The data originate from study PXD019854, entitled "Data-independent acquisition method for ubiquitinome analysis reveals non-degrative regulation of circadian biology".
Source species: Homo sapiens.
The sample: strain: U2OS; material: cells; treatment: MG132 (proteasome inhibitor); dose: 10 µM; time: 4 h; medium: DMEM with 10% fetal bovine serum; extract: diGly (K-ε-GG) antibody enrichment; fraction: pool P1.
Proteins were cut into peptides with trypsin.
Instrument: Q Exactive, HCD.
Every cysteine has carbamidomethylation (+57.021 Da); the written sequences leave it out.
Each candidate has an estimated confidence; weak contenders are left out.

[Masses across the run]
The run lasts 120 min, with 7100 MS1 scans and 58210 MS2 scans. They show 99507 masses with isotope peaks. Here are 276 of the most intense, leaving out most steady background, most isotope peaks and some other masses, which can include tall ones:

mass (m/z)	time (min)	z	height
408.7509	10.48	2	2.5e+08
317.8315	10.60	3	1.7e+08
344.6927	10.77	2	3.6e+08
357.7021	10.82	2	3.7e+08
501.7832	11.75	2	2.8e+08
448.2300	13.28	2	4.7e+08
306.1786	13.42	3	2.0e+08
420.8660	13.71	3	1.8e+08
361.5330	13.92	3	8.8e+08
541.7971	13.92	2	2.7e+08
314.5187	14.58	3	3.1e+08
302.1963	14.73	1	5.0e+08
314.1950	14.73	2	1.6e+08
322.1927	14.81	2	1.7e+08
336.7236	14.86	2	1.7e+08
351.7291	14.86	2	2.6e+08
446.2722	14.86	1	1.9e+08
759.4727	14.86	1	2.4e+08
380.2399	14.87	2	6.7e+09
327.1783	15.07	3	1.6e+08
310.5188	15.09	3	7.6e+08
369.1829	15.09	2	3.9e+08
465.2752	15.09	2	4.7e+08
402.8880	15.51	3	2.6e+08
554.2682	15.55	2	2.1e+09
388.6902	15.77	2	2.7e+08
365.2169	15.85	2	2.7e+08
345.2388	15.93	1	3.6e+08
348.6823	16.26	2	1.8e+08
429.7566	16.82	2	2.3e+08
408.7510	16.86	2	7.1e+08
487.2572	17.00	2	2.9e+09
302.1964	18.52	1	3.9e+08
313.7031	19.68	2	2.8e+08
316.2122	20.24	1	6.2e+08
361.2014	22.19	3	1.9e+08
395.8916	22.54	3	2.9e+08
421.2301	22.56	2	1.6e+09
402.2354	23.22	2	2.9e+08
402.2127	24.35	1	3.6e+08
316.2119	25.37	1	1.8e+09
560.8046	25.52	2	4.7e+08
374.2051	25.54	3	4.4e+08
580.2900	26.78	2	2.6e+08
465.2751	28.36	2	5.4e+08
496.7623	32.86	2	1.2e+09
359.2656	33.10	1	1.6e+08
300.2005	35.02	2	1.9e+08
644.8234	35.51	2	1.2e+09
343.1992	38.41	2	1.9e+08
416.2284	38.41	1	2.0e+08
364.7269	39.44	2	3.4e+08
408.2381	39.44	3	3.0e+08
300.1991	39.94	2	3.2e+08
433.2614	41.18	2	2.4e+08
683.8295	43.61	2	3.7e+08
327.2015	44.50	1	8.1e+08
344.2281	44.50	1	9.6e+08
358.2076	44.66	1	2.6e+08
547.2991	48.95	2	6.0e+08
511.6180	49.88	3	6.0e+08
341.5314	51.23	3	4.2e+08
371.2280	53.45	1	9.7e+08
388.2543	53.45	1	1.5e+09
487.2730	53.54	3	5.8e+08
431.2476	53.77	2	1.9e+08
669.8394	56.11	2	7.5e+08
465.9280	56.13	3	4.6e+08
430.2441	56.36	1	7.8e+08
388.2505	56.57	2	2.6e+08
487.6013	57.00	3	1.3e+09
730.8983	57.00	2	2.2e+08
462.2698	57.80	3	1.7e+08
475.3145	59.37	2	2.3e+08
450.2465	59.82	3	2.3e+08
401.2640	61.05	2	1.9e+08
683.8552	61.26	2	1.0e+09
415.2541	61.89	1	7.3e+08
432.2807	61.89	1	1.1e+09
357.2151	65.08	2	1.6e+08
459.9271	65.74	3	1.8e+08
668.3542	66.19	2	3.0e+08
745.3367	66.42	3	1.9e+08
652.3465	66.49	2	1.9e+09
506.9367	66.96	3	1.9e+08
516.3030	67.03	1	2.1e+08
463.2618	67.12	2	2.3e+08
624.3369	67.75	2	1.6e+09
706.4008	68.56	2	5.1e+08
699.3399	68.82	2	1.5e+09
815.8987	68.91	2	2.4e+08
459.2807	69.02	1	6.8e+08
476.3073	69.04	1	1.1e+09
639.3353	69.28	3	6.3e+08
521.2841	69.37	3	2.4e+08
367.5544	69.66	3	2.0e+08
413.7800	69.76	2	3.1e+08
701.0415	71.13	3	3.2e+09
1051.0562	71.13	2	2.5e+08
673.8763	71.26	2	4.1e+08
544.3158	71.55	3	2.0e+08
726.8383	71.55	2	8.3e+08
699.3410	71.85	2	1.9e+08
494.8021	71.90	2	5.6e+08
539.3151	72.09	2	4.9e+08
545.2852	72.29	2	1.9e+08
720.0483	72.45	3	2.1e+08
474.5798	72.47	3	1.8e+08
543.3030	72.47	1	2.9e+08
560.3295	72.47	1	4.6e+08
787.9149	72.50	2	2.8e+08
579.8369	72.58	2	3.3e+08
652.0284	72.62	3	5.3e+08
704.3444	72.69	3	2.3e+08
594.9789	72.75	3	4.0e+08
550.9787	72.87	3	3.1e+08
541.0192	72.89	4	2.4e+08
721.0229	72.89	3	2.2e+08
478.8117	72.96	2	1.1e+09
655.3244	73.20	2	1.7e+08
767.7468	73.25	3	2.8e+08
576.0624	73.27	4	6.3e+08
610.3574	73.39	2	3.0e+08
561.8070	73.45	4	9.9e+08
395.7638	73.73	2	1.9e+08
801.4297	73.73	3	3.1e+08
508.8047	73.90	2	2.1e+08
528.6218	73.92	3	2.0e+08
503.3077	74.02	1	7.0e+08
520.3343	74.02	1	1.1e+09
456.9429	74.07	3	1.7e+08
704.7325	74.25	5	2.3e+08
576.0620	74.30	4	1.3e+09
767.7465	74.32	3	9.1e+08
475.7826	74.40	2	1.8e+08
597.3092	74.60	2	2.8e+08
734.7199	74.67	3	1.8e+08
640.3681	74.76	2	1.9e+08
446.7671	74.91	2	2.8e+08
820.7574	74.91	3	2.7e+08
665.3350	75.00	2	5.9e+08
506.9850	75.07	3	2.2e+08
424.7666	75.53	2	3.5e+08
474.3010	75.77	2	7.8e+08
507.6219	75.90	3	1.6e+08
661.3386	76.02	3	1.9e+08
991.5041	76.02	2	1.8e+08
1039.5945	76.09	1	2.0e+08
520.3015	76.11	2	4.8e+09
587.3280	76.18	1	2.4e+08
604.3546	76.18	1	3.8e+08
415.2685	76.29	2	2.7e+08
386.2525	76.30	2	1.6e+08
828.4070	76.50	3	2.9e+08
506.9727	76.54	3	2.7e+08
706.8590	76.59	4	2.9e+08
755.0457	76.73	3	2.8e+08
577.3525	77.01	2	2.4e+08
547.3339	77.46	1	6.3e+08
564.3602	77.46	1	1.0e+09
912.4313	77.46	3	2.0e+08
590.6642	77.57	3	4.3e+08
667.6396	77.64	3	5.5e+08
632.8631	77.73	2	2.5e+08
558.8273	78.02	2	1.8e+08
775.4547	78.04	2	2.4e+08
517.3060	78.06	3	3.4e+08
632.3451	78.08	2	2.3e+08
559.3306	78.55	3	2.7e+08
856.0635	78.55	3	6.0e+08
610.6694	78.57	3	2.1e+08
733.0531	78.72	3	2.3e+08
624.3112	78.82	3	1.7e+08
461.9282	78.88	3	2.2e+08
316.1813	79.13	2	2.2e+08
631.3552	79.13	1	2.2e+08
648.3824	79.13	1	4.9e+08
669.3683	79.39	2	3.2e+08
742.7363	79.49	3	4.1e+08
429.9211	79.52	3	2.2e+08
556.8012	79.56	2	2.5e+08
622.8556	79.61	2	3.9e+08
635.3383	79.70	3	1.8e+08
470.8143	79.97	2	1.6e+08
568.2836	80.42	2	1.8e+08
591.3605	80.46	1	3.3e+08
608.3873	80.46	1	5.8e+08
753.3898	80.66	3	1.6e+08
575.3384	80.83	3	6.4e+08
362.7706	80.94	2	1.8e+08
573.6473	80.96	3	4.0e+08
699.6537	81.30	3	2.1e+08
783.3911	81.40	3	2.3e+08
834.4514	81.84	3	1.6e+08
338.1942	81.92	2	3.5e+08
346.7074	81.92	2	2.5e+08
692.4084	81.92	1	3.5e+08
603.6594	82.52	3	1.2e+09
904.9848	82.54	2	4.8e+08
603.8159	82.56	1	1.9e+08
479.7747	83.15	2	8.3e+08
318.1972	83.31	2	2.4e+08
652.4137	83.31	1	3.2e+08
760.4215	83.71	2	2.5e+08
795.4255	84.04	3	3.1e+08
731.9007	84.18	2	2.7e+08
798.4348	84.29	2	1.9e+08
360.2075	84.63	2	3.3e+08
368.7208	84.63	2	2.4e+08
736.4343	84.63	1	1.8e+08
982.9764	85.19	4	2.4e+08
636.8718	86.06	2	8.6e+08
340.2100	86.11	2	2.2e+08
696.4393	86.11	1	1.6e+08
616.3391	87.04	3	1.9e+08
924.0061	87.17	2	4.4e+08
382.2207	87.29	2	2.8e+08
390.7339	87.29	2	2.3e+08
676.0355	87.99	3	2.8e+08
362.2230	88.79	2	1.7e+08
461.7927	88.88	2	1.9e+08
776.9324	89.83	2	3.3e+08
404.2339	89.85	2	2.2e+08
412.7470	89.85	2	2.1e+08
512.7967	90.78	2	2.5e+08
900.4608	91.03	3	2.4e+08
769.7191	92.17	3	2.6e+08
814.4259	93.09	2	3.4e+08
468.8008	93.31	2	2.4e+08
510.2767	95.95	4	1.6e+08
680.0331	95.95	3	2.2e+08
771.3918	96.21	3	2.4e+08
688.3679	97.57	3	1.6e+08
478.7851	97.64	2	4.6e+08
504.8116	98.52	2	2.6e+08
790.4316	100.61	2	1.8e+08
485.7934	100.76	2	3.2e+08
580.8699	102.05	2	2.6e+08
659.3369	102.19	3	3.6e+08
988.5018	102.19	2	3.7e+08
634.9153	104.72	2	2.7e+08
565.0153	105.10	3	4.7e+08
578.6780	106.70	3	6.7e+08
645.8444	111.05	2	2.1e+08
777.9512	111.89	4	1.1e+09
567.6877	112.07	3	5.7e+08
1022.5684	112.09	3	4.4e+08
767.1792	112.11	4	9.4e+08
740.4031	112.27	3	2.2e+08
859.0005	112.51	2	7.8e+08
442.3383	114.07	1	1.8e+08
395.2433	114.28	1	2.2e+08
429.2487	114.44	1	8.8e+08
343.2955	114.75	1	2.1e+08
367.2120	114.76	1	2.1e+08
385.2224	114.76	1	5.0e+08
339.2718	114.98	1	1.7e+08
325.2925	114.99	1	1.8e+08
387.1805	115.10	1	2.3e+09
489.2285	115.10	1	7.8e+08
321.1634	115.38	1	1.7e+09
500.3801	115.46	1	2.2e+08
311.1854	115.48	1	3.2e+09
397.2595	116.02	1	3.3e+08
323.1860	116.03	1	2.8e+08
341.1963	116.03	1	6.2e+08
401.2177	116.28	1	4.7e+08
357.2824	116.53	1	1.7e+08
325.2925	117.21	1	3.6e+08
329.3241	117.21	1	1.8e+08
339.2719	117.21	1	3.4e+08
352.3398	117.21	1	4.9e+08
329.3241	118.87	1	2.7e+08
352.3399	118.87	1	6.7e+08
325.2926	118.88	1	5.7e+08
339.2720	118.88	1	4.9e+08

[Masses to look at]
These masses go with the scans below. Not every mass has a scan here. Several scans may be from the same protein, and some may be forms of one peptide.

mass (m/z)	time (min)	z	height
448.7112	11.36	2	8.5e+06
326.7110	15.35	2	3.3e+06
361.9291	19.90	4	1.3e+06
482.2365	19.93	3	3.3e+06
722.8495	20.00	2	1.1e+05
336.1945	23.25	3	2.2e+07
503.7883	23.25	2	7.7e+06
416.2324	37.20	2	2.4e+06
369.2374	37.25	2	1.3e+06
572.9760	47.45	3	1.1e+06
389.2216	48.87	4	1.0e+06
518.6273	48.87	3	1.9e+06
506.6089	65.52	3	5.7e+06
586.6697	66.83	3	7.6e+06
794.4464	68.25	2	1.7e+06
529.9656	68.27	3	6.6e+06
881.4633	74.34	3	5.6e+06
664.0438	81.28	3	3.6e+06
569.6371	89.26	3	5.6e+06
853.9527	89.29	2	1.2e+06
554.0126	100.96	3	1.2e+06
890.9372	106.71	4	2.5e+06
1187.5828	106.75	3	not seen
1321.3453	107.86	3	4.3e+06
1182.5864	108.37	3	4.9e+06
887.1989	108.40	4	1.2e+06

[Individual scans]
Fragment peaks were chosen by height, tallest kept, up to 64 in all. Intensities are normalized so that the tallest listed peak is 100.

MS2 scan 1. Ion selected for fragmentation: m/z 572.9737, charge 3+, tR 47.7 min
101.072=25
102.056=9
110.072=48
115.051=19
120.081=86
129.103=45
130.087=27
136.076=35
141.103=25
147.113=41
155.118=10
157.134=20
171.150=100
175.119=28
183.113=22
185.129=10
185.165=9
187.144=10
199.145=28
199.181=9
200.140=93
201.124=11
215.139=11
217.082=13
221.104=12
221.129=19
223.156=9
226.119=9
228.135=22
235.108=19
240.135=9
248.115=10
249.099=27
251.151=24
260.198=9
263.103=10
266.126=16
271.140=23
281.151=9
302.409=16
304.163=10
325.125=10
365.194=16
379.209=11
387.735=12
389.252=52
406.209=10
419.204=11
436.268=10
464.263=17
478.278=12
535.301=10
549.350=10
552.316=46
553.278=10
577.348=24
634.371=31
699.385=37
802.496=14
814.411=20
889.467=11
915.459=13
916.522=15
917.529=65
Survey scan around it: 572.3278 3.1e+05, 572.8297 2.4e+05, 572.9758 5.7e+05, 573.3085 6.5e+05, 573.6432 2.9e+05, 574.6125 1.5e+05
Fragment ions:
y1 +K 147.113
y2 +K[+114.0429] 389.252
y3 +Y 552.316
y4 +F 699.385
y5 +D 814.411
y6 +T 915.459
b2 +VV 199.145
b4 +QH 464.263
b5 +L 577.348
b6 +G 634.371
y1-18 129.103
y1-17 130.087
a2 171.150
a4 436.268
a5 549.350
internal VQ-28 200.140
internal TD 217.082
internal HL-28 223.156
internal GPA 226.119
internal VQ 228.135
internal DF-28 235.108
internal HL 251.151
internal DF 263.103
internal QH 266.126
internal VQH 365.194
internal QHL 379.209
internal YK[+114.0429] 406.209
internal VQHL 478.278
internal FYK[+114.0429] 553.278
immonium Q 101.072
immonium H 110.072
immonium F 120.081
immonium Y 136.076
Best candidate: VVQHLGPATDFYK[+114.0429]K
Estimated probability: 0.99
Source protein: Protein transport protein Sec24B (SEC24B, O95487)

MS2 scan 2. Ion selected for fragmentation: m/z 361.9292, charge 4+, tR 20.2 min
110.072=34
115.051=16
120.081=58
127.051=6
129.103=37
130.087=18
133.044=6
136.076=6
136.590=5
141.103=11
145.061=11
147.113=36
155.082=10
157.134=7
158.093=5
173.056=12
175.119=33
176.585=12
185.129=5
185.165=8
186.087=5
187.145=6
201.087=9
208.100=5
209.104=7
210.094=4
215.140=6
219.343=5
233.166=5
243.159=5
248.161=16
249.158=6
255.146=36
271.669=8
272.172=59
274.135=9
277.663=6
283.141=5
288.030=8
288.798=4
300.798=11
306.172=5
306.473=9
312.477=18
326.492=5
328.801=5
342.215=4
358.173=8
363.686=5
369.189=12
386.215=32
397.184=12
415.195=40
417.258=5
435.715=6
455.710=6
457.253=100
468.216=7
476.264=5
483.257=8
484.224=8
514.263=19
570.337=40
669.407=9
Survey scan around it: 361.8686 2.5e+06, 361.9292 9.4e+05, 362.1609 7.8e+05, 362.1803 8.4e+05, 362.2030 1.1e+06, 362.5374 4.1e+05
Fragment ions:
y1 +R 175.119
y2 +K[+114.0429] 417.258
y3(2+) +H 277.663
y4(2+) +G 306.172
y5(2+) +D 363.686
y7(2+) +GS 435.715
b2 +EA 201.087
y1-17 158.093
y8-17(2+) 484.224
immonium H 110.072
immonium F 120.081
Best candidate: EAFLNGSDGHK[+114.0429]R
Estimated probability: 0.99
Source protein: Cell adhesion molecule 4 (CADM4, Q8NFZ8)

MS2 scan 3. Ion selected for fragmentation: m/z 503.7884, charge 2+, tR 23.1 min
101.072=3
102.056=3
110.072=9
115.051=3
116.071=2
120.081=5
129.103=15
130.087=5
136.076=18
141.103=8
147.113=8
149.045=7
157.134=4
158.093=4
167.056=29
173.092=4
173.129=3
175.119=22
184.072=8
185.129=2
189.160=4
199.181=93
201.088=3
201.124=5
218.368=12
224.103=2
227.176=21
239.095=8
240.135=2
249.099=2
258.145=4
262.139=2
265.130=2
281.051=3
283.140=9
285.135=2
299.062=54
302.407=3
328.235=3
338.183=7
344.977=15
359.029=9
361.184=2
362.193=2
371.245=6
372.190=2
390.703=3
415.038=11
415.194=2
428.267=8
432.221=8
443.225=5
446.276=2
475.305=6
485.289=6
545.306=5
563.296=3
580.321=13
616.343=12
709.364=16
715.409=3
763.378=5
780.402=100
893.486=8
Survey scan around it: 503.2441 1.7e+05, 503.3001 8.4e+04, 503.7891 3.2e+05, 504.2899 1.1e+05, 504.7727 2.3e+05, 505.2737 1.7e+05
Fragment ions:
y1 +R 175.119
y2 +Y 338.183
y3 +K[+114.0429] 580.321
y4 +E 709.364
y5 +A 780.402
y5(2+) 390.703
y6 +I 893.486
b2 +LI 227.176
y1-17 158.093
y3-17 563.296
y5-17 763.378
a2 199.181
internal IA-28 157.134
internal AE-28 173.092
internal IA 185.129
internal AE 201.088
internal EK[+114.0429] 372.190
internal AEK[+114.0429] 443.225
immonium E 102.056
immonium Y 136.076
Best candidate: LIAEK[+114.0429]YR
Estimated probability: 0.99
Source protein: Solute carrier family 12 member 7 (SLC12A7, Q9Y666)

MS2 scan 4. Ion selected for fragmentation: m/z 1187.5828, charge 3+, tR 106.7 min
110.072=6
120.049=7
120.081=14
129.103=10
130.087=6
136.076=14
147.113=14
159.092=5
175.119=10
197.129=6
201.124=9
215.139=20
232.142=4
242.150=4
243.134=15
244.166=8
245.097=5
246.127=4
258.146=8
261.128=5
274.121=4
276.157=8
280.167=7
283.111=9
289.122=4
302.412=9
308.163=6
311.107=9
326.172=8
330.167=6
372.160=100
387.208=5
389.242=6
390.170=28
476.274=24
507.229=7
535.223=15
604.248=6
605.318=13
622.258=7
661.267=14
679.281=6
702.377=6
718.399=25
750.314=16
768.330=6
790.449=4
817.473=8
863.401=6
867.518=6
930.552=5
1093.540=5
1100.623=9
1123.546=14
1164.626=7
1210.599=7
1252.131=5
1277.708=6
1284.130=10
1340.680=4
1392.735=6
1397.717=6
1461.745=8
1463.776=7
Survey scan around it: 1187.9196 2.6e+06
Fragment ions:
y1 +K 147.113
y2 +E 276.157
y3 +L 389.242
y4 +S 476.274
y5 +E 605.318
y6 +L 718.399
y7 +V 817.473
y8 +L 930.552
y10 +SM[+15.9949] 1164.626
y11 +L 1277.708
y12 +D 1392.735
y13 +A 1463.776
y20(2+) 1093.540
y22(2+) +FS 1210.599
y23(2+) +F 1284.130
y24(2+) +L 1340.680
b2 +EL 243.134
b3 +M[+15.9949] 390.170
b7 768.330
y1-18 129.103
y1-17 130.087
y2-18 258.146
y10-64 1100.623
y23-64(2+) 1252.131
b3-64 326.172
b3-18 372.160
b4-18 535.223
b5-18 622.258
b6-18 679.281
b7-18 750.314
b8-18 863.401
b10-18 1123.546
a2 215.139
internal LS 201.124
internal GAL 242.150
internal LM[+15.9949] 261.128
internal M[+15.9949]Y-28 283.111
internal M[+15.9949]Y 311.107
internal LES 330.167
immonium H 110.072
immonium F 120.081
immonium Y 136.076
Best candidate: ELM[+15.9949]YSGALLFFSHGQQNSAADLSM[+15.9949]LVLESLEK
Estimated probability: 0.99
Source protein: Golgi to ER traffic protein 4 homolog (GET4, Q7L5D6)

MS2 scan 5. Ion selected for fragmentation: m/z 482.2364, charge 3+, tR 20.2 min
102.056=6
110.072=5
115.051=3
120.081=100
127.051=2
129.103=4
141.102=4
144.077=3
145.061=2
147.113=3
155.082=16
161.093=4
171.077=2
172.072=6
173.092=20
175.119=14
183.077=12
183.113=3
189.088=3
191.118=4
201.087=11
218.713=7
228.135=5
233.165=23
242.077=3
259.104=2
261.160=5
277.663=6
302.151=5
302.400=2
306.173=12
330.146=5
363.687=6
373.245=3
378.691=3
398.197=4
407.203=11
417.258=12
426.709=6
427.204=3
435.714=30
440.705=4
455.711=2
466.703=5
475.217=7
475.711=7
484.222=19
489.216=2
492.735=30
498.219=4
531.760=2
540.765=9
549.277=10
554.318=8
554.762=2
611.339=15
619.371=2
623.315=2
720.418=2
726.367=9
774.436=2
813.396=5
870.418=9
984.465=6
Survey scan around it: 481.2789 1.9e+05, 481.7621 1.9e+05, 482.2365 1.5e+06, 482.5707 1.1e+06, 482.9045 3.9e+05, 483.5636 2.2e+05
The same neutral mass as scan 2, in a different charge state and at about the same time. Shared peaks include that scan's b2, y1, y2, y3(2+), y4(2+), y5(2+) and y7(2+).
Fragment ions:
y1 +R 175.119
y2 +K[+114.0429] 417.258
y3 +H 554.318
y3(2+) 277.663
y4 +G 611.339
y4(2+) 306.173
y5 +D 726.367
y5(2+) 363.687
y6 +S 813.396
y6(2+) 407.203
y7 +G 870.418
y7(2+) 435.714
y8 +N 984.465
y8(2+) 492.735
y9(2+) +L 549.277
b2 +EA 201.087
y6-18(2+) 398.197
y7-18(2+) 426.709
y7-17(2+) 427.204
y8-17(2+) 484.222
y9-17(2+) 540.765
b2-18 183.077
b3-18 330.146
a1 102.056
a2 173.092
internal GS-18 127.051
internal NG-28 144.077
internal GS 145.061
internal NG 172.072
internal LN 228.135
internal FL-28 233.165
internal NGS 259.104
internal FL 261.160
immonium H 110.072
immonium F 120.081
Best candidate: EAFLNGSDGHK[+114.0429]R
Estimated probability: 0.99
Source protein: Cell adhesion molecule 4 (CADM4, Q8NFZ8)

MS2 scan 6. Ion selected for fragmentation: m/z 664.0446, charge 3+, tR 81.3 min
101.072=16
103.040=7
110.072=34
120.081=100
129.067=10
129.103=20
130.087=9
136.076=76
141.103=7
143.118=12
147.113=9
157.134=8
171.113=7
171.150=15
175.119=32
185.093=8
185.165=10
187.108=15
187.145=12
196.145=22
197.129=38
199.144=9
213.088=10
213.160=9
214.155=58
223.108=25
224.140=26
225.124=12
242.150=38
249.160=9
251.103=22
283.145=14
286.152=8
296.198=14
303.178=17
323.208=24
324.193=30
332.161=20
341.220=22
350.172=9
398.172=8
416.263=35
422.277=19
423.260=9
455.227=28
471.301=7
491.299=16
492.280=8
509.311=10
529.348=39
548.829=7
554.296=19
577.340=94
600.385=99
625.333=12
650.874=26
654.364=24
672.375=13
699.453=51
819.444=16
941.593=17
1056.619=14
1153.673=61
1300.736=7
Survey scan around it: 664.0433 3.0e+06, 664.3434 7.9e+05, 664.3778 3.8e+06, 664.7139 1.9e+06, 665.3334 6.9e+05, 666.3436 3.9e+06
Fragment ions:
y1 +R 175.119
y2 +Q 303.178
y3 +L 416.263
y4 +L 529.348
y5 +A 600.385
y6 +V 699.453
y7 +K[+114.0429] 941.593
y7(2+) 471.301
y8 +D 1056.619
y9 +P 1153.673
y9(2+) 577.340
y10 +F 1300.736
y10(2+) 650.874
b2 +QL 242.150
b3 +V 341.220
y2-17 286.152
b2-18 224.140
b2-17 225.124
b3-18 323.208
b3-17 324.193
b4-18 422.277
b4-17 423.260
b5-18 509.311
b6-18 672.375
b7-18 819.444
a1 101.072
a2 214.155
internal VA-28 143.118
internal VA 171.113
internal VV-28 171.150
internal PD-28 185.093
internal LV-28 185.165
internal VS 187.108
internal VV 199.144
internal PD 213.088
internal LV 213.160
internal SY-28 223.108
internal SY 251.103
internal VSY-18 332.161
internal VSY 350.172
internal SYF 398.172
internal PDK[+114.0429] 455.227
internal PDK[+114.0429]V 554.296
internal PDK[+114.0429]VA 625.333
immonium F 120.081
immonium Y 136.076
Best candidate: QLVVSYFPDK[+114.0429]VALLQR
Estimated probability: 0.99
Source protein: Transmembrane protein 41A (TMEM41A, Q96HV5)

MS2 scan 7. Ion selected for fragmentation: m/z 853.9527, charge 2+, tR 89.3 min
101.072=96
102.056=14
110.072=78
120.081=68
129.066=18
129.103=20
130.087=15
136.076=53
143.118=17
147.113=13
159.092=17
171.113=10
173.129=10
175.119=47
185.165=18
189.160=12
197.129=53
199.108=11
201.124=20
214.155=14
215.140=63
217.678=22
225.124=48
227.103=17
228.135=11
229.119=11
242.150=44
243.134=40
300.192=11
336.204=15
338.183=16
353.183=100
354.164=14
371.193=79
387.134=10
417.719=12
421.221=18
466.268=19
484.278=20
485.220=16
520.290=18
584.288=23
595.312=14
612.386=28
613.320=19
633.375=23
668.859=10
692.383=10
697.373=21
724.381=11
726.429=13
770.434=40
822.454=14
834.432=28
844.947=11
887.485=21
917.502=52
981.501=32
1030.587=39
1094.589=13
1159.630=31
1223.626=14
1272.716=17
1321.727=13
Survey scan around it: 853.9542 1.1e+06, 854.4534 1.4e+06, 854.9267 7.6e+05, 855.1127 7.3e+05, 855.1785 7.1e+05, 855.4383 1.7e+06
Fragment ions:
y1 +R 175.119
y2 +Y 338.183
y3 +M[+15.9949] 485.220
y4 +V 584.288
y5 +L 697.373
y6 +H 834.432
y6(2+) 417.719
y7 +F 981.501
y8 +I 1094.589
y9 +E 1223.626
y10(2+) +L 668.859
b2 +EL 243.134
b3 +Q 371.193
b4 +L 484.278
b5 +E 613.320
y3-64 421.221
y4-64 520.290
y5-64 633.375
y6-64 770.434
y7-64 917.502
y8-64 1030.587
y9-64 1159.630
y10-64 1272.716
y11-17(2+) 724.381
b2-18 225.124
b3-18 353.183
b3-17 354.164
b4-18 466.268
b5-18 595.312
a1 102.056
a2 215.140
precursor-18(2+) 844.947
internal LQ-28 214.155
internal LQ 242.150
immonium Q 101.072
immonium H 110.072
immonium F 120.081
immonium Y 136.076
Best candidate: ELQLEIFHLVM[+15.9949]YR
Estimated probability: 0.99
Source protein: Chromodomain-helicase-DNA-binding protein 3 (CHD3, Q12873)

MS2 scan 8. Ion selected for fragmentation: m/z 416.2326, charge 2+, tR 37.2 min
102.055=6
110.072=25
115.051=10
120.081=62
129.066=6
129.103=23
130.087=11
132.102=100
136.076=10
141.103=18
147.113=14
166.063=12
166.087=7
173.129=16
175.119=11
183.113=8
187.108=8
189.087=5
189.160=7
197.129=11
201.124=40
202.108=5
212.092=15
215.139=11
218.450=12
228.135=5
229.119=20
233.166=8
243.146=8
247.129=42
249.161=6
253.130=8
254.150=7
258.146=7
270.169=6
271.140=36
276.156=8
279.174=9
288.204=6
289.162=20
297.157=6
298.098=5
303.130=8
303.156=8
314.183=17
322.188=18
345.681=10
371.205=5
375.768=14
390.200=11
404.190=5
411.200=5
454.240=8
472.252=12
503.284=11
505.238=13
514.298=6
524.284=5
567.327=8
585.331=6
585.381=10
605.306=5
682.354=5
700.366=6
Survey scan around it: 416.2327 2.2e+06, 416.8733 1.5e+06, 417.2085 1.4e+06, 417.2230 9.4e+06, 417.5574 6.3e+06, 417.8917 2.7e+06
Fragment ions:
y1 +L 132.102
y2 +D 247.129
b2 +AK[+114.0429] 314.183
b3 +G 371.205
b4 +T 472.252
b5 +I 585.331
b6 +D 700.366
y2-18 229.119
b2-17 297.157
b4-18 454.240
b5-18 567.327
b6-18 682.354
internal K[+114.0429]GTI 514.298
Best candidate: AK[+114.0429]GTIDL
Estimated probability: 0.98
Source protein: Ribonuclease P protein subunit p29 (POP4, O95707)

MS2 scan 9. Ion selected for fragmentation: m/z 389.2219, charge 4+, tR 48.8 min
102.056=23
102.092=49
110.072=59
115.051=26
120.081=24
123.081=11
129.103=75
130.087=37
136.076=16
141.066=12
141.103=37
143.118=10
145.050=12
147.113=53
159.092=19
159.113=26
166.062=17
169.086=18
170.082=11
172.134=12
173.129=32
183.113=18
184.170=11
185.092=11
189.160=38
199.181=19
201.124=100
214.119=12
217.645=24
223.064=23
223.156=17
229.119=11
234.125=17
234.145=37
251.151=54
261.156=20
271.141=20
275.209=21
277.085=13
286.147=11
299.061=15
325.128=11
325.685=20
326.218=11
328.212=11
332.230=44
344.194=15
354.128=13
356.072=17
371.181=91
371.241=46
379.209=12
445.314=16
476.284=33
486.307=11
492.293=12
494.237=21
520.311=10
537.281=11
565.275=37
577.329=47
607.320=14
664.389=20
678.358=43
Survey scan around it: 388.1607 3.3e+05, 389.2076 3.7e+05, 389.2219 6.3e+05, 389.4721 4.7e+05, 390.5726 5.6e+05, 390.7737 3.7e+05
Fragment ions:
y1 +K 147.113
y2 +S 234.145
y3 +K[+114.0429] 476.284
y4 +T 577.329
b5 494.237
b6 +A 565.275
b7 +I 678.358
y1-18 129.103
y1-17 130.087
a6 537.281
internal LHGA 379.209
immonium H 110.072
Best candidate: ADLHGAIISVTK[+114.0429]SK
Estimated probability: 0.99
Source protein: Ribonuclease P protein subunit p29 (POP4, O95707)

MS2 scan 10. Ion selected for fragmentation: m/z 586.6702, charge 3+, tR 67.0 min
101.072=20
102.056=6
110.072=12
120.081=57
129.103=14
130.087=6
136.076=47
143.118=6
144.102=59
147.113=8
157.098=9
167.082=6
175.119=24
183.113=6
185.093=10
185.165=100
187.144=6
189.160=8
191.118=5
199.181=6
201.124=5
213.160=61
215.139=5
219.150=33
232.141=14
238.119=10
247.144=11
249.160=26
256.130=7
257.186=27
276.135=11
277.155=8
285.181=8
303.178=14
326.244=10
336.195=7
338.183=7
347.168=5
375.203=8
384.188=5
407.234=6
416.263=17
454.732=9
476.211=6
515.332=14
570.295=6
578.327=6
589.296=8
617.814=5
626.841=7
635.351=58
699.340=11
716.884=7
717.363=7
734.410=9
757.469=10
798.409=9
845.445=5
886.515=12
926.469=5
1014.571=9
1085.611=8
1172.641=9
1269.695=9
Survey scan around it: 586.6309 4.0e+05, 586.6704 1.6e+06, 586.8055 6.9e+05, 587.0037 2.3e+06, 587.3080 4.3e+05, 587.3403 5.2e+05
Fragment ions:
y1 +R 175.119
y2 +Q 303.178
y3 +L 416.263
y4 +V 515.332
y5 +K[+114.0429] 757.469
y6 +E 886.515
y7 +Q 1014.571
y8 +A 1085.611
y9 +S 1172.641
y10 +P 1269.695
y10(2+) 635.351
y11(2+) +Y 716.884
b2 +LV 213.160
b3 +L 326.244
y10-17(2+) 626.841
a2 185.165
internal PS-28 157.098
internal PS-18 167.082
internal PS 185.093
internal PSA-18 238.119
internal LY-28 249.160
internal PSA 256.130
internal LY 277.155
internal PSAQ 384.188
immonium Q 101.072
immonium E 102.056
immonium Y 136.076
Best candidate: LVLYPSAQEK[+114.0429]VLQR
Estimated probability: 0.99
Source protein: 2',5'-phosphodiesterase 12 (PDE12, Q6L8Q7)

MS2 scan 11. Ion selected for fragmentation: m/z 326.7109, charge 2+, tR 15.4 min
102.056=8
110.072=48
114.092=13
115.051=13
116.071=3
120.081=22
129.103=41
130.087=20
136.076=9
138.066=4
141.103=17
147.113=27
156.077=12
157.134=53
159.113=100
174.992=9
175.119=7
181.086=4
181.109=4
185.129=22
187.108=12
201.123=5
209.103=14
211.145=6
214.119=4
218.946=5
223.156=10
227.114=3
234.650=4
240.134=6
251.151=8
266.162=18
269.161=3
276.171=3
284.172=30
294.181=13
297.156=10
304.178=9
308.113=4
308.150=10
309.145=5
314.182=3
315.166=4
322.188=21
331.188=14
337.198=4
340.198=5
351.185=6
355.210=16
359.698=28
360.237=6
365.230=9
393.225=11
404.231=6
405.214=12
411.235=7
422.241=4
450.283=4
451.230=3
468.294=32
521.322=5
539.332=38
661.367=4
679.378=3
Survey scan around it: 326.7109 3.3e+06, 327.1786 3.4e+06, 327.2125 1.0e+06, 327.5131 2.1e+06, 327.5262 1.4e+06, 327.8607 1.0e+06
Fragment ions: no ion series assigned
Best candidate: no reliable match

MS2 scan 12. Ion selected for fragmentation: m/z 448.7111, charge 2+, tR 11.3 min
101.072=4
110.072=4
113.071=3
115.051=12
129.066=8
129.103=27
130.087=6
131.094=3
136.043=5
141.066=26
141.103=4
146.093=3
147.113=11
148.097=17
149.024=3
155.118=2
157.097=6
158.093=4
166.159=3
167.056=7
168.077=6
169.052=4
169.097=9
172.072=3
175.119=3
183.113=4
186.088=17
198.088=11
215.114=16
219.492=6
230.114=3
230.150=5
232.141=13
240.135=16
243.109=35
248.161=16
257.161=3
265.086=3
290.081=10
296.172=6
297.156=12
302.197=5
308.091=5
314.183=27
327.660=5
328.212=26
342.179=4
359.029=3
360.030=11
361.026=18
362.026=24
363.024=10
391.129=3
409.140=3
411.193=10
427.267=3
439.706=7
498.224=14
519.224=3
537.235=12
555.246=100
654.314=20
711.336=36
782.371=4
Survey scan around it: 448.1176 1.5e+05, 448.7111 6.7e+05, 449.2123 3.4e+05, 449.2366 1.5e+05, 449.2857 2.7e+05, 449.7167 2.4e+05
Fragment ions:
y1 +K 147.113
y2 +T 248.161
y3 +M[+31.9898] 411.193
y4 +S 498.224
y5 +G 555.246
y6 +V 654.314
y6(2+) 327.660
y7 +G 711.336
y8 +A 782.371
b2 +GG 115.051
b3 +A 186.088
b4 +G 243.109
b5 +V 342.179
y1-18 129.103
y1-17 130.087
y2-18 230.150
y5-18 537.235
b3-18 168.077
a3 158.093
a4 215.114
a5 314.183
precursor-18(2+) 439.706
internal GA-28 101.072
internal GA 129.066
internal GV 157.097
internal M[+31.9898]T 265.086
internal GSM[+31.9898]-18 290.081
internal GSM[+31.9898] 308.091
internal GSM[+31.9898]T 409.140
Best candidate: GGAGVGSM[+31.9898]TK
Estimated probability: 0.90
Source protein: Small ribosomal subunit protein eS19 (RPS19, P39019)

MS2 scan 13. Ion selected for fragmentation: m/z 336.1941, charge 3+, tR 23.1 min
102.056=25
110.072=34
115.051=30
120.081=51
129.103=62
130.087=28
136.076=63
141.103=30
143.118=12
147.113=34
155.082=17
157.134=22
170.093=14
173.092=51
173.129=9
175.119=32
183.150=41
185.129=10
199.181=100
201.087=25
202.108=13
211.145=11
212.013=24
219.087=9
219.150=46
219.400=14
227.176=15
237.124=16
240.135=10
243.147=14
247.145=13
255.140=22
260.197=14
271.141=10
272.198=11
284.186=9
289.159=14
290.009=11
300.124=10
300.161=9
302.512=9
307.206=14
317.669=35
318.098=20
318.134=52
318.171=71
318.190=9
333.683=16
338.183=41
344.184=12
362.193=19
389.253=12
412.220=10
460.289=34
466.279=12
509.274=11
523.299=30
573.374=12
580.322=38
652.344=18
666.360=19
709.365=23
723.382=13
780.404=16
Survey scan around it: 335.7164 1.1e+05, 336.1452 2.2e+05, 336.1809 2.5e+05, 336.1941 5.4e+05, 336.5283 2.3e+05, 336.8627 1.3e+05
Fragment ions: no ion series assigned
Best candidate: none found

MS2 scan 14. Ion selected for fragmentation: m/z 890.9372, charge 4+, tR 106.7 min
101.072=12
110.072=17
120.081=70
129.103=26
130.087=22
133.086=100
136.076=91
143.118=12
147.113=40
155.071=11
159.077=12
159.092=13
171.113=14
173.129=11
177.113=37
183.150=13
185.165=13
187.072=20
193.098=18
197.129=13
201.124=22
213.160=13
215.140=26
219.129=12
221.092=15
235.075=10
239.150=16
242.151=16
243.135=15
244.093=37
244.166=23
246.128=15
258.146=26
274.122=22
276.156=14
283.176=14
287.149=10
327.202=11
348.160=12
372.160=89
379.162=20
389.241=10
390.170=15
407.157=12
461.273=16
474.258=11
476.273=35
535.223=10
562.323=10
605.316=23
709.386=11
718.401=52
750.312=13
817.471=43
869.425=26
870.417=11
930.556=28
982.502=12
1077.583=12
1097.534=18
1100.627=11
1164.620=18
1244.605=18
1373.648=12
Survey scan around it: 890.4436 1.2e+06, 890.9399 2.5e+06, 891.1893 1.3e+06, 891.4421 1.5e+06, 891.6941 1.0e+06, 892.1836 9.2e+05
The same neutral mass as scan 4, at another charge and at about the same time. Shared peaks include that scan's y2, y3, y4, y5, y6, y7, y8 and y10.
Fragment ions:
y1 +K 147.113
y2 +E 276.156
y3 +L 389.241
y4 +S 476.273
y5 +E 605.316
y6 +L 718.401
y7 +V 817.471
y8 +L 930.556
y9 +M[+15.9949] 1077.583
y10 +S 1164.620
b2 +EL 243.135
b3 +M[+15.9949] 390.170
y1-18 129.103
y1-17 130.087
y2-18 258.146
y10-64 1100.627
b3-18 372.160
b4-18 535.223
b7-18 750.312
a2 215.140
internal SA 159.077
internal LS-28 173.129
internal LV-28 185.165
internal AD 187.072
internal LS 201.124
internal LV 213.160
internal SM[+15.9949] 235.075
internal GAL 242.151
internal LSM[+15.9949] 348.160
internal YSGA 379.162
immonium Q 101.072
immonium H 110.072
immonium F 120.081
immonium Y 136.076
Best candidate: ELM[+15.9949]YSGALLFFSHGQQNSAADLSM[+15.9949]LVLESLEK
Estimated probability: 0.90
Source protein: Golgi to ER traffic protein 4 homolog (GET4, Q7L5D6)

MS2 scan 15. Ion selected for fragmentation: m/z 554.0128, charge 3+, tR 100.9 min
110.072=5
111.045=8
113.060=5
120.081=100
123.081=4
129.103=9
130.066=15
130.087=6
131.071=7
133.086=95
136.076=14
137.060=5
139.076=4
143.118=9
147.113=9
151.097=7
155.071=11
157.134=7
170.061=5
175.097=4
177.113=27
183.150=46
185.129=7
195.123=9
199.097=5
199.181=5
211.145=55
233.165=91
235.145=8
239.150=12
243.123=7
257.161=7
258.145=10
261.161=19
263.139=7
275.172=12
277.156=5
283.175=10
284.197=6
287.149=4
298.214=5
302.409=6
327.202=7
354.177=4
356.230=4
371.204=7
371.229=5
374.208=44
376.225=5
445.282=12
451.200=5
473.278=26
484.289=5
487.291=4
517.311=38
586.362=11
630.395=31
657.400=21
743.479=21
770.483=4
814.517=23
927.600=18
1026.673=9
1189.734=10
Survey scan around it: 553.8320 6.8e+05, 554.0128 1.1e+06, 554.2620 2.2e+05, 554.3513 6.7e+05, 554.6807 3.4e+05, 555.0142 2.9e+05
Fragment ions:
y1 +K 147.113
y2 +Q 275.172
y3 +K[+114.0429] 517.311
y4 +L 630.395
y5 +L 743.479
y6 +A 814.517
y7 +L 927.600
y8 +V 1026.673
y9 +Y 1189.734
b2 +LF 261.161
y1-18 129.103
y1-17 130.087
y2-18 257.161
y2-17 258.145
a2 233.165
internal LA-28 157.134
internal PL-28 183.150
internal LA 185.129
internal PL 211.145
internal YV-28 235.145
internal YV 263.139
internal LY 277.156
internal VLA 284.197
internal LAL 298.214
internal LK[+114.0429] 356.230
internal K[+114.0429]Q 371.204
internal PLY 374.208
internal LYV 376.225
internal PLYV 473.278
internal LK[+114.0429]Q 484.289
internal PLYVL 586.362
internal PLYVLA 657.400
immonium F 120.081
immonium Y 136.076
Best candidate: LFPLYVLALLK[+114.0429]QK
Estimated probability: 0.99
Source protein: Protein transport protein Sec24B (SEC24B, O95487)

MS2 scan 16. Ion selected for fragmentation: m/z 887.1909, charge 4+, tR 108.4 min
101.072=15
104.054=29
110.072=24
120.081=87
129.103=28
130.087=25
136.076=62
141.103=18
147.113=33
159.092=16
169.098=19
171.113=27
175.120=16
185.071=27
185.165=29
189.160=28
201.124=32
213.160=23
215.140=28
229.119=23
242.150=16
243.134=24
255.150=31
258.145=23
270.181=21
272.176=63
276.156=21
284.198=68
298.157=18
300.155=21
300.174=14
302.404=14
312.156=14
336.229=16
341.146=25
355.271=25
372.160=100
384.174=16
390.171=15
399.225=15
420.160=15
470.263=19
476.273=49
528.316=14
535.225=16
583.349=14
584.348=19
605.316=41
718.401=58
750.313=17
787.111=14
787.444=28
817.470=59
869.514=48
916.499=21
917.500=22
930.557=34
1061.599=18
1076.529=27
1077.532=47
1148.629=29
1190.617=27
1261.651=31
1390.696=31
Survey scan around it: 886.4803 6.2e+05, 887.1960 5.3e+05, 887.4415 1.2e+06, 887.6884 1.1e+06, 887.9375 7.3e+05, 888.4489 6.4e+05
Fragment ions:
y1 +K 147.113
y2 +E 276.156
y4 +SL 476.273
y5 +E 605.316
y6 +L 718.401
y7 +V 817.470
y8 +L 930.557
y9 +M 1061.599
y10 +S 1148.629
b2 +EL 243.134
b3 +M[+15.9949] 390.171
y1-18 129.103
y1-17 130.087
y2-18 258.145
b3-18 372.160
b4-18 535.225
b7-18 750.313
a2 215.140
internal LV-28 185.165
internal LS 201.124
internal LV 213.160
internal DL 229.119
internal GAL 242.150
internal ADL 300.155
immonium Q 101.072
immonium M 104.054
immonium H 110.072
immonium F 120.081
immonium Y 136.076
Best candidate: ELM[+15.9949]YSGALLFFSHGQQNSAADLSMLVLESLEK with an M+1 precursor
Estimated probability: 0.85
Source protein: Golgi to ER traffic protein 4 homolog (GET4, Q7L5D6)

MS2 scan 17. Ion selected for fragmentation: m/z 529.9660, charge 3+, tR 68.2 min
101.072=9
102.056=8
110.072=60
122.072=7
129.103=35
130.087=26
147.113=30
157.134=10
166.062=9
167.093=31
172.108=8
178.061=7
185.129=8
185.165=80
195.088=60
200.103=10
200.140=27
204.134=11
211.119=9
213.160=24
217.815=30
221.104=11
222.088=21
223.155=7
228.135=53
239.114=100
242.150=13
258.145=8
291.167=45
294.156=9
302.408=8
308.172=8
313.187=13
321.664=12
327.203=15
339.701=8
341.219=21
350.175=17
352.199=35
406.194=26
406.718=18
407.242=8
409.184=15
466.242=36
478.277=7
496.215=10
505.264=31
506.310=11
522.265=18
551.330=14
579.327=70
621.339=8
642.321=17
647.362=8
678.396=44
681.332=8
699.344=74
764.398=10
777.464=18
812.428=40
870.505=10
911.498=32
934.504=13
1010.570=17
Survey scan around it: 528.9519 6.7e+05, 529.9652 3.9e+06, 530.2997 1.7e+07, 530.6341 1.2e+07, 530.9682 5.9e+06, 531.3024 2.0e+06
Fragment ions:
y1 +K 147.113
y4 +M[+15.9949]VE 522.265
y5 +K[+114.0429] 764.398
y7 +GL 934.504
b2 +VL 213.160
b3 +Q 341.219
y1-18 129.103
y1-17 130.087
y2-18 258.145
y7-64 870.505
a2 185.165
immonium Q 101.072
immonium E 102.056
Best candidate: VLQALEGLK[+114.0429]M[+15.9949]VEK
Estimated probability: 0.99
Source protein: Small ribosomal subunit protein eS19 (RPS19, P39019)

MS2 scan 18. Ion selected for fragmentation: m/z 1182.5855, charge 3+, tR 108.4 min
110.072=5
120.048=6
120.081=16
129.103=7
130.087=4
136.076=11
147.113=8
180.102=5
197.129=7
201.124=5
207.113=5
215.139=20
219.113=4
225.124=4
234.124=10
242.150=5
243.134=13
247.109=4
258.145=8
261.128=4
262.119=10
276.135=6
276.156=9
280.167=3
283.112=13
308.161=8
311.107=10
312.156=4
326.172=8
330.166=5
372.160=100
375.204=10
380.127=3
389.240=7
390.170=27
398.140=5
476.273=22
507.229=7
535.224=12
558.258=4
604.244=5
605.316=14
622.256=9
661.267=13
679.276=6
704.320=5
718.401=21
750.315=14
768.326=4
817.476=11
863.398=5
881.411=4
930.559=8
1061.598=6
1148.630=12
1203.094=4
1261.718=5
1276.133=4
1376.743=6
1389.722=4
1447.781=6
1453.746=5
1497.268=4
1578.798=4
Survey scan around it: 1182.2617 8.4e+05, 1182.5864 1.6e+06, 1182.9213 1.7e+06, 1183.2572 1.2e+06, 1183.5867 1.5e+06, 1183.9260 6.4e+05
Against scan 14, this peptide measures about 14.99 Da lighter. The peaks in common include scan 14's y1, y2, y3, y4, y5, y6, y7 and y8.
Fragment ions:
y1 +K 147.113
y2 +E 276.156
y3 +L 389.240
y4 +S 476.273
y5 +E 605.316
y6 +L 718.401
y7 +V 817.476
y8 +L 930.559
y9 +M 1061.598
y10 +S 1148.630
y11 +L 1261.718
y12 +D 1376.743
y13 +A 1447.781
y22(2+) 1203.094
y25(2+) +LLF 1389.722
y27(2+) +GA 1453.746
y28(2+) +S 1497.268
y29(2+) +Y 1578.798
b2 +EL 243.134
b3 +M[+15.9949] 390.170
b7 768.326
b8 +L 881.411
y1-18 129.103
y1-17 130.087
y2-18 258.145
b2-18 225.124
b3-64 326.172
b3-18 372.160
b4-18 535.224
b5-18 622.256
b6-18 679.276
b7-18 750.315
b8-18 863.398
a2 215.139
internal LS 201.124
internal GAL 242.150
internal LM[+15.9949] 261.128
internal M[+15.9949]Y-28 283.112
internal M[+15.9949]Y 311.107
internal LES-18 312.156
internal LES 330.166
internal M[+15.9949]YS-18 380.127
internal M[+15.9949]YS 398.140
immonium H 110.072
immonium F 120.081
immonium Y 136.076
Best candidate: ELM[+15.9949]YSGALLFFSHGQQN[+0.9840]SAADLSMLVLESLEK
Estimated probability: 0.55
Also possible: ELM[+15.9949]YSGALLFFSHGQQ[+0.9840]NSAADLSMLVLESLEK (0.15); ELM[+15.9949]YSGALLFFSHGQ[+0.9840]QNSAADLSMLVLESLEK (0.15); ELM[+15.9949]YSGALLFFSHGQQNSAADLSMLVLESLEK with an M+1 precursor (0.10)
The extra dalton could be deamidation or an isotope peak.
Source protein: Golgi to ER traffic protein 4 homolog (GET4, Q7L5D6)

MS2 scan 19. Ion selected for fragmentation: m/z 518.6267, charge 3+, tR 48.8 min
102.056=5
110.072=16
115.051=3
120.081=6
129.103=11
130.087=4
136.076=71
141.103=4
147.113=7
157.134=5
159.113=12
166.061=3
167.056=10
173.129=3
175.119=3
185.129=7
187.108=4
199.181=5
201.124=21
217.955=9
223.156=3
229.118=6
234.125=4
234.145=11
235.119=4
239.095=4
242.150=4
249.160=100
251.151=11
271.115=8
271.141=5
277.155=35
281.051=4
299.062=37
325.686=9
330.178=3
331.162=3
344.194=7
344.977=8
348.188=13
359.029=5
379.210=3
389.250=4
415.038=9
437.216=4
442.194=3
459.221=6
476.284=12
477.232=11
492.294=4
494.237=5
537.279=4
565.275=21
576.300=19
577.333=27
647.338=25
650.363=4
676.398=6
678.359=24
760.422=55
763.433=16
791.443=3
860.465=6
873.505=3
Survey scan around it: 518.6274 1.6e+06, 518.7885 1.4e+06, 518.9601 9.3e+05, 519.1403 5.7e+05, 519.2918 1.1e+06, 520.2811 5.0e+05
Same neutral mass as scan 9, at another charge and at about the same time. The peaks in common include that scan's b5, b6, b7, y1, y2, y3 and y4.
Fragment ions:
y1 +K 147.113
y2 +S 234.145
y3 +K[+114.0429] 476.284
y4 +T 577.333
y5 +V 676.398
y6 +S 763.433
b4 437.216
b5 +G 494.237
b6 +A 565.275
b7 +I 678.359
b8 +I 791.443
y1-18 129.103
y1-17 130.087
b9-18 860.465
a6 537.279
a7 650.363
internal GAI 242.150
internal LHGA 379.210
immonium H 110.072
Best candidate: ADLHGAIISVTK[+114.0429]SK
Estimated probability: 0.99
Source protein: Ribonuclease P protein subunit p29 (POP4, O95707)

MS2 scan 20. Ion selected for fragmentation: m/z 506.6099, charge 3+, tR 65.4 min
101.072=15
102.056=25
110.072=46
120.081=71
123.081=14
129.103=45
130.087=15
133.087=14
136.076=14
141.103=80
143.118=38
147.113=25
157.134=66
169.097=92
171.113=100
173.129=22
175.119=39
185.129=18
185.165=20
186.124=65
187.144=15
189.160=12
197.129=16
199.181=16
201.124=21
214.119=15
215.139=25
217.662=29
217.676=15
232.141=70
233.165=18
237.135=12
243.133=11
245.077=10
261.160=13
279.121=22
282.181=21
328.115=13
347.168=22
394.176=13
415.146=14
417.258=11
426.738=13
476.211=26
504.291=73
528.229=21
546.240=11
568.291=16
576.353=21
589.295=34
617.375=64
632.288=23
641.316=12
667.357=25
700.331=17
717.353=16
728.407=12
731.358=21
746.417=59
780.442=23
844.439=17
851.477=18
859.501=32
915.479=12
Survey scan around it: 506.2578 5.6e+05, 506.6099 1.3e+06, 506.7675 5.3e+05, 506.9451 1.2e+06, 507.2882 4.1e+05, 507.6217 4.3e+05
Fragment ions:
y1 +R 175.119
y2 +K[+114.0429] 417.258
y3 +S 504.291
y4 +I 617.375
y5 +E 746.417
y6 +L 859.501
b2 +LS 201.124
b5 +DET 546.240
y5-18 728.407
b5-18 528.229
b6-18 641.316
a2 173.129
immonium E 102.056
Best candidate: LSDETLLEISK[+114.0429]R
Estimated probability: 0.99
Source protein: Hexokinase-2 (HK2, P52789)

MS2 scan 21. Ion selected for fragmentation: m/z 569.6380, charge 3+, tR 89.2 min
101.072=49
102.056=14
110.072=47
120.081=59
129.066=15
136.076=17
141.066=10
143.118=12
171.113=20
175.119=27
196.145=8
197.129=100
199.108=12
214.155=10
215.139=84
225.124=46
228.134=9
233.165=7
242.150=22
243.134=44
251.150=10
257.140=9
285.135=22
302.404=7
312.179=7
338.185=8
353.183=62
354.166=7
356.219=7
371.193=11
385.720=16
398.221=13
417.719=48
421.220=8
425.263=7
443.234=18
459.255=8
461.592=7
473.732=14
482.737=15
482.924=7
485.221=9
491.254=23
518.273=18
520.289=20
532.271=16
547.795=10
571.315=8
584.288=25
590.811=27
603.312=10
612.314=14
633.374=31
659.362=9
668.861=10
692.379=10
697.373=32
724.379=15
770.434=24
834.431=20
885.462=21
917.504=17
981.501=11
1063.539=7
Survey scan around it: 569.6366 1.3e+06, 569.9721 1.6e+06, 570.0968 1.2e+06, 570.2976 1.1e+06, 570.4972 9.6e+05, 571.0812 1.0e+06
Same neutral mass as scan 7, in a different charge state and at about the same time. Shared peaks include scan 7's y2, y3, y4, y5, y6, y6(2+), y7 and y10(2+).
Fragment ions:
y1 +R 175.119
y2 +Y 338.185
y3 +M[+15.9949] 485.221
y4 +V 584.288
y5 +L 697.373
y6 +H 834.431
y6(2+) 417.719
y7 +F 981.501
y7(2+) 491.254
y8(2+) +I 547.795
y9(2+) +E 612.314
y10(2+) +L 668.861
b2 +EL 243.134
b3 +Q 371.193
y3-64 421.220
y4-64 520.289
y5-64 633.374
y6-64 770.434
y6-64(2+) 385.720
y7-64 917.504
y7-64(2+) 459.255
y7-17(2+) 482.737
y9-18(2+) 603.312
y11-17(2+) 724.379
b2-18 225.124
b3-18 353.183
b3-17 354.166
a1 102.056
a2 215.139
internal LQ-28 214.155
internal LQ 242.150
internal HL 251.150
internal FH-28 257.140
internal FH 285.135
internal LEI 356.219
internal IFH 398.221
immonium Q 101.072
immonium H 110.072
immonium F 120.081
immonium Y 136.076
Best candidate: ELQLEIFHLVM[+15.9949]YR
Estimated probability: 0.99
Source protein: Chromodomain-helicase-DNA-binding protein 3 (CHD3, Q12873)

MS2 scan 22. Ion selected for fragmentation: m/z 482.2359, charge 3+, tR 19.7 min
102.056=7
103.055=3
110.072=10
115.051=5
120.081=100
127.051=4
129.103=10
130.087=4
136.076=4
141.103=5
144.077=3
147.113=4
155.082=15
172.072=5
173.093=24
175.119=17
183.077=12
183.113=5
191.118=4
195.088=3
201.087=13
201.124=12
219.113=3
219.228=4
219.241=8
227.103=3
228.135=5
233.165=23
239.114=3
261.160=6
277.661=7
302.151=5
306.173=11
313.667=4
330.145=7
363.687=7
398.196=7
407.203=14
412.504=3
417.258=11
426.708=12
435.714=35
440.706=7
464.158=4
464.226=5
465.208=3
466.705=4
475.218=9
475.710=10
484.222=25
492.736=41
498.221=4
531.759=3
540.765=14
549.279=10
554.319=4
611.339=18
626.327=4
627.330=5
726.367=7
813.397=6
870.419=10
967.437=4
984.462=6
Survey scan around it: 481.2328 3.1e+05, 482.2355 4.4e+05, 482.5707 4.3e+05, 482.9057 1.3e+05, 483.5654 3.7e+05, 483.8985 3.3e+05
The same precursor as scan 5. Shared peaks include scan 5's y5(2+), y6, y6(2+), y7, y7(2+), y8, y8(2+) and y9(2+).
Fragment ions:
y1 +R 175.119
y2 +K[+114.0429] 417.258
y3 +H 554.319
y3(2+) 277.661
y4 +G 611.339
y4(2+) 306.173
y5 +D 726.367
y5(2+) 363.687
y6 +S 813.397
y6(2+) 407.203
y7 +G 870.419
y7(2+) 435.714
y8 +N 984.462
y8(2+) 492.736
y9(2+) +L 549.279
b2 +EA 201.087
y6-18(2+) 398.196
y7-18(2+) 426.708
y8-17 967.437
y8-17(2+) 484.222
y9-17(2+) 540.765
b2-18 183.077
b3-18 330.145
a1 102.056
a2 173.093
internal NG-28 144.077
internal NG 172.072
internal AF-28 191.118
internal GH 195.088
internal AF 219.113
internal LN 228.135
internal FL-28 233.165
internal FL 261.160
immonium H 110.072
immonium F 120.081
Best candidate: EAFLNGSDGHK[+114.0429]R
Estimated probability: 0.99
Source protein: Cell adhesion molecule 4 (CADM4, Q8NFZ8)

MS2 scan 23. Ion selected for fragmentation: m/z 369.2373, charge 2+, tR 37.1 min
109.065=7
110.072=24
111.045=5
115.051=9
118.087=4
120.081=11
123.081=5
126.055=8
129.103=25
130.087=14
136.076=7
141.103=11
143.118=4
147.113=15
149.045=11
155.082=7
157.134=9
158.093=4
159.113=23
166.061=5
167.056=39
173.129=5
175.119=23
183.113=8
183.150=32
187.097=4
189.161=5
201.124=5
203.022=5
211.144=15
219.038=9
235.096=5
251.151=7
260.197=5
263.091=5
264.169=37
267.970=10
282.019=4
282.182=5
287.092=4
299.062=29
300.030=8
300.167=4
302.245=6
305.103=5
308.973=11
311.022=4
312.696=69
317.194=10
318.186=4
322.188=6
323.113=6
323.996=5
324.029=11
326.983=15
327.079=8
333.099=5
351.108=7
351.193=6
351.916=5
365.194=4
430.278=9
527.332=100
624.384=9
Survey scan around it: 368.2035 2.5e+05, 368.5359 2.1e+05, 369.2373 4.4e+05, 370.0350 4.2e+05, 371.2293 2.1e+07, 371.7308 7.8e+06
Fragment ions:
y1 +R 175.119
y3 +AA 317.194
y4 +I 430.278
y5 +P 527.332
y5(2+) 264.169
y6 +P 624.384
y6(2+) 312.696
b2 +IP 211.144
y1-17 158.093
y3-17 300.167
a2 183.150
internal PIA 282.182
Best candidate: IPPIAAR
Estimated probability: 0.80
Source protein: Chromodomain-helicase-DNA-binding protein 3 (CHD3, Q12873), if the peptide is right

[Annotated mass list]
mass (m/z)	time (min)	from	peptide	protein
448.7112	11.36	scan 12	GGAGVGSM[+31.9898]TK	RPS19
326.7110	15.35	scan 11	unknown	-
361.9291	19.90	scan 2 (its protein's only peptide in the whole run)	EAFLNGSDGHK[+114.0429]R	CADM4 (rests on one peptide)
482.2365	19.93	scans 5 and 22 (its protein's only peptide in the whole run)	EAFLNGSDGHK[+114.0429]R	CADM4 (rests on one peptide)
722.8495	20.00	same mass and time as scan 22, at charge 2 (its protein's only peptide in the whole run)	EAFLNGSDGHK[+114.0429]R	CADM4 (rests on one peptide)
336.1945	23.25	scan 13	unknown	-
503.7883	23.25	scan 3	LIAEK[+114.0429]YR	SLC12A7
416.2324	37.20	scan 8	AK[+114.0429]GTIDL	POP4
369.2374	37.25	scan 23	IPPIAAR (uncertain)	CHD3, if the peptide is right
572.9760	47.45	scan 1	VVQHLGPATDFYK[+114.0429]K	SEC24B
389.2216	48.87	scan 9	ADLHGAIISVTK[+114.0429]SK	POP4
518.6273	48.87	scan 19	ADLHGAIISVTK[+114.0429]SK	POP4
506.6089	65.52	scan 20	LSDETLLEISK[+114.0429]R	HK2
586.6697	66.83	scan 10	LVLYPSAQEK[+114.0429]VLQR	PDE12
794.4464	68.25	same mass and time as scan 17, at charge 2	VLQALEGLK[+114.0429]M[+15.9949]VEK	RPS19
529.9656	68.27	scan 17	VLQALEGLK[+114.0429]M[+15.9949]VEK	RPS19
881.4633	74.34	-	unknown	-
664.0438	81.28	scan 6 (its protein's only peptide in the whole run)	QLVVSYFPDK[+114.0429]VALLQR	TMEM41A (rests on one peptide)
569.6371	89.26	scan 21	ELQLEIFHLVM[+15.9949]YR	CHD3
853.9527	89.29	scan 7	ELQLEIFHLVM[+15.9949]YR	CHD3
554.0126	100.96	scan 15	LFPLYVLALLK[+114.0429]QK	SEC24B
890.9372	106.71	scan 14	ELM[+15.9949]YSGALLFFSHGQQNSAADLSM[+15.9949]LVLESLEK	GET4
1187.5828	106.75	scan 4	ELM[+15.9949]YSGALLFFSHGQQNSAADLSM[+15.9949]LVLESLEK	GET4
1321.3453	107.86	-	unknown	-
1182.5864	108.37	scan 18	ELM[+15.9949]YSGALLFFSHGQQN[+0.9840]SAADLSMLVLESLEK (uncertain)	GET4
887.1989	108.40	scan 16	ELM[+15.9949]YSGALLFFSHGQQNSAADLSMLVLESLEK with an M+1 precursor	GET4

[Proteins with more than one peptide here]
- Scans 1 and 15: 2 peptides of Protein transport protein Sec24B (SEC24B, O95487). These scans cover residues 837-850 and 1073-1085 of its 1268 residues.
- Scans 8, 9 and 19: 2 peptides of Ribonuclease P protein subunit p29 (POP4, O95707). These scans cover residues 133-146 and 214-220 of its 220 residues.
- Scans 12 and 17: 2 peptides of Small ribosomal subunit protein eS19 (RPS19, P39019). These scans cover residues 68-77 and 103-115 of its 145 residues.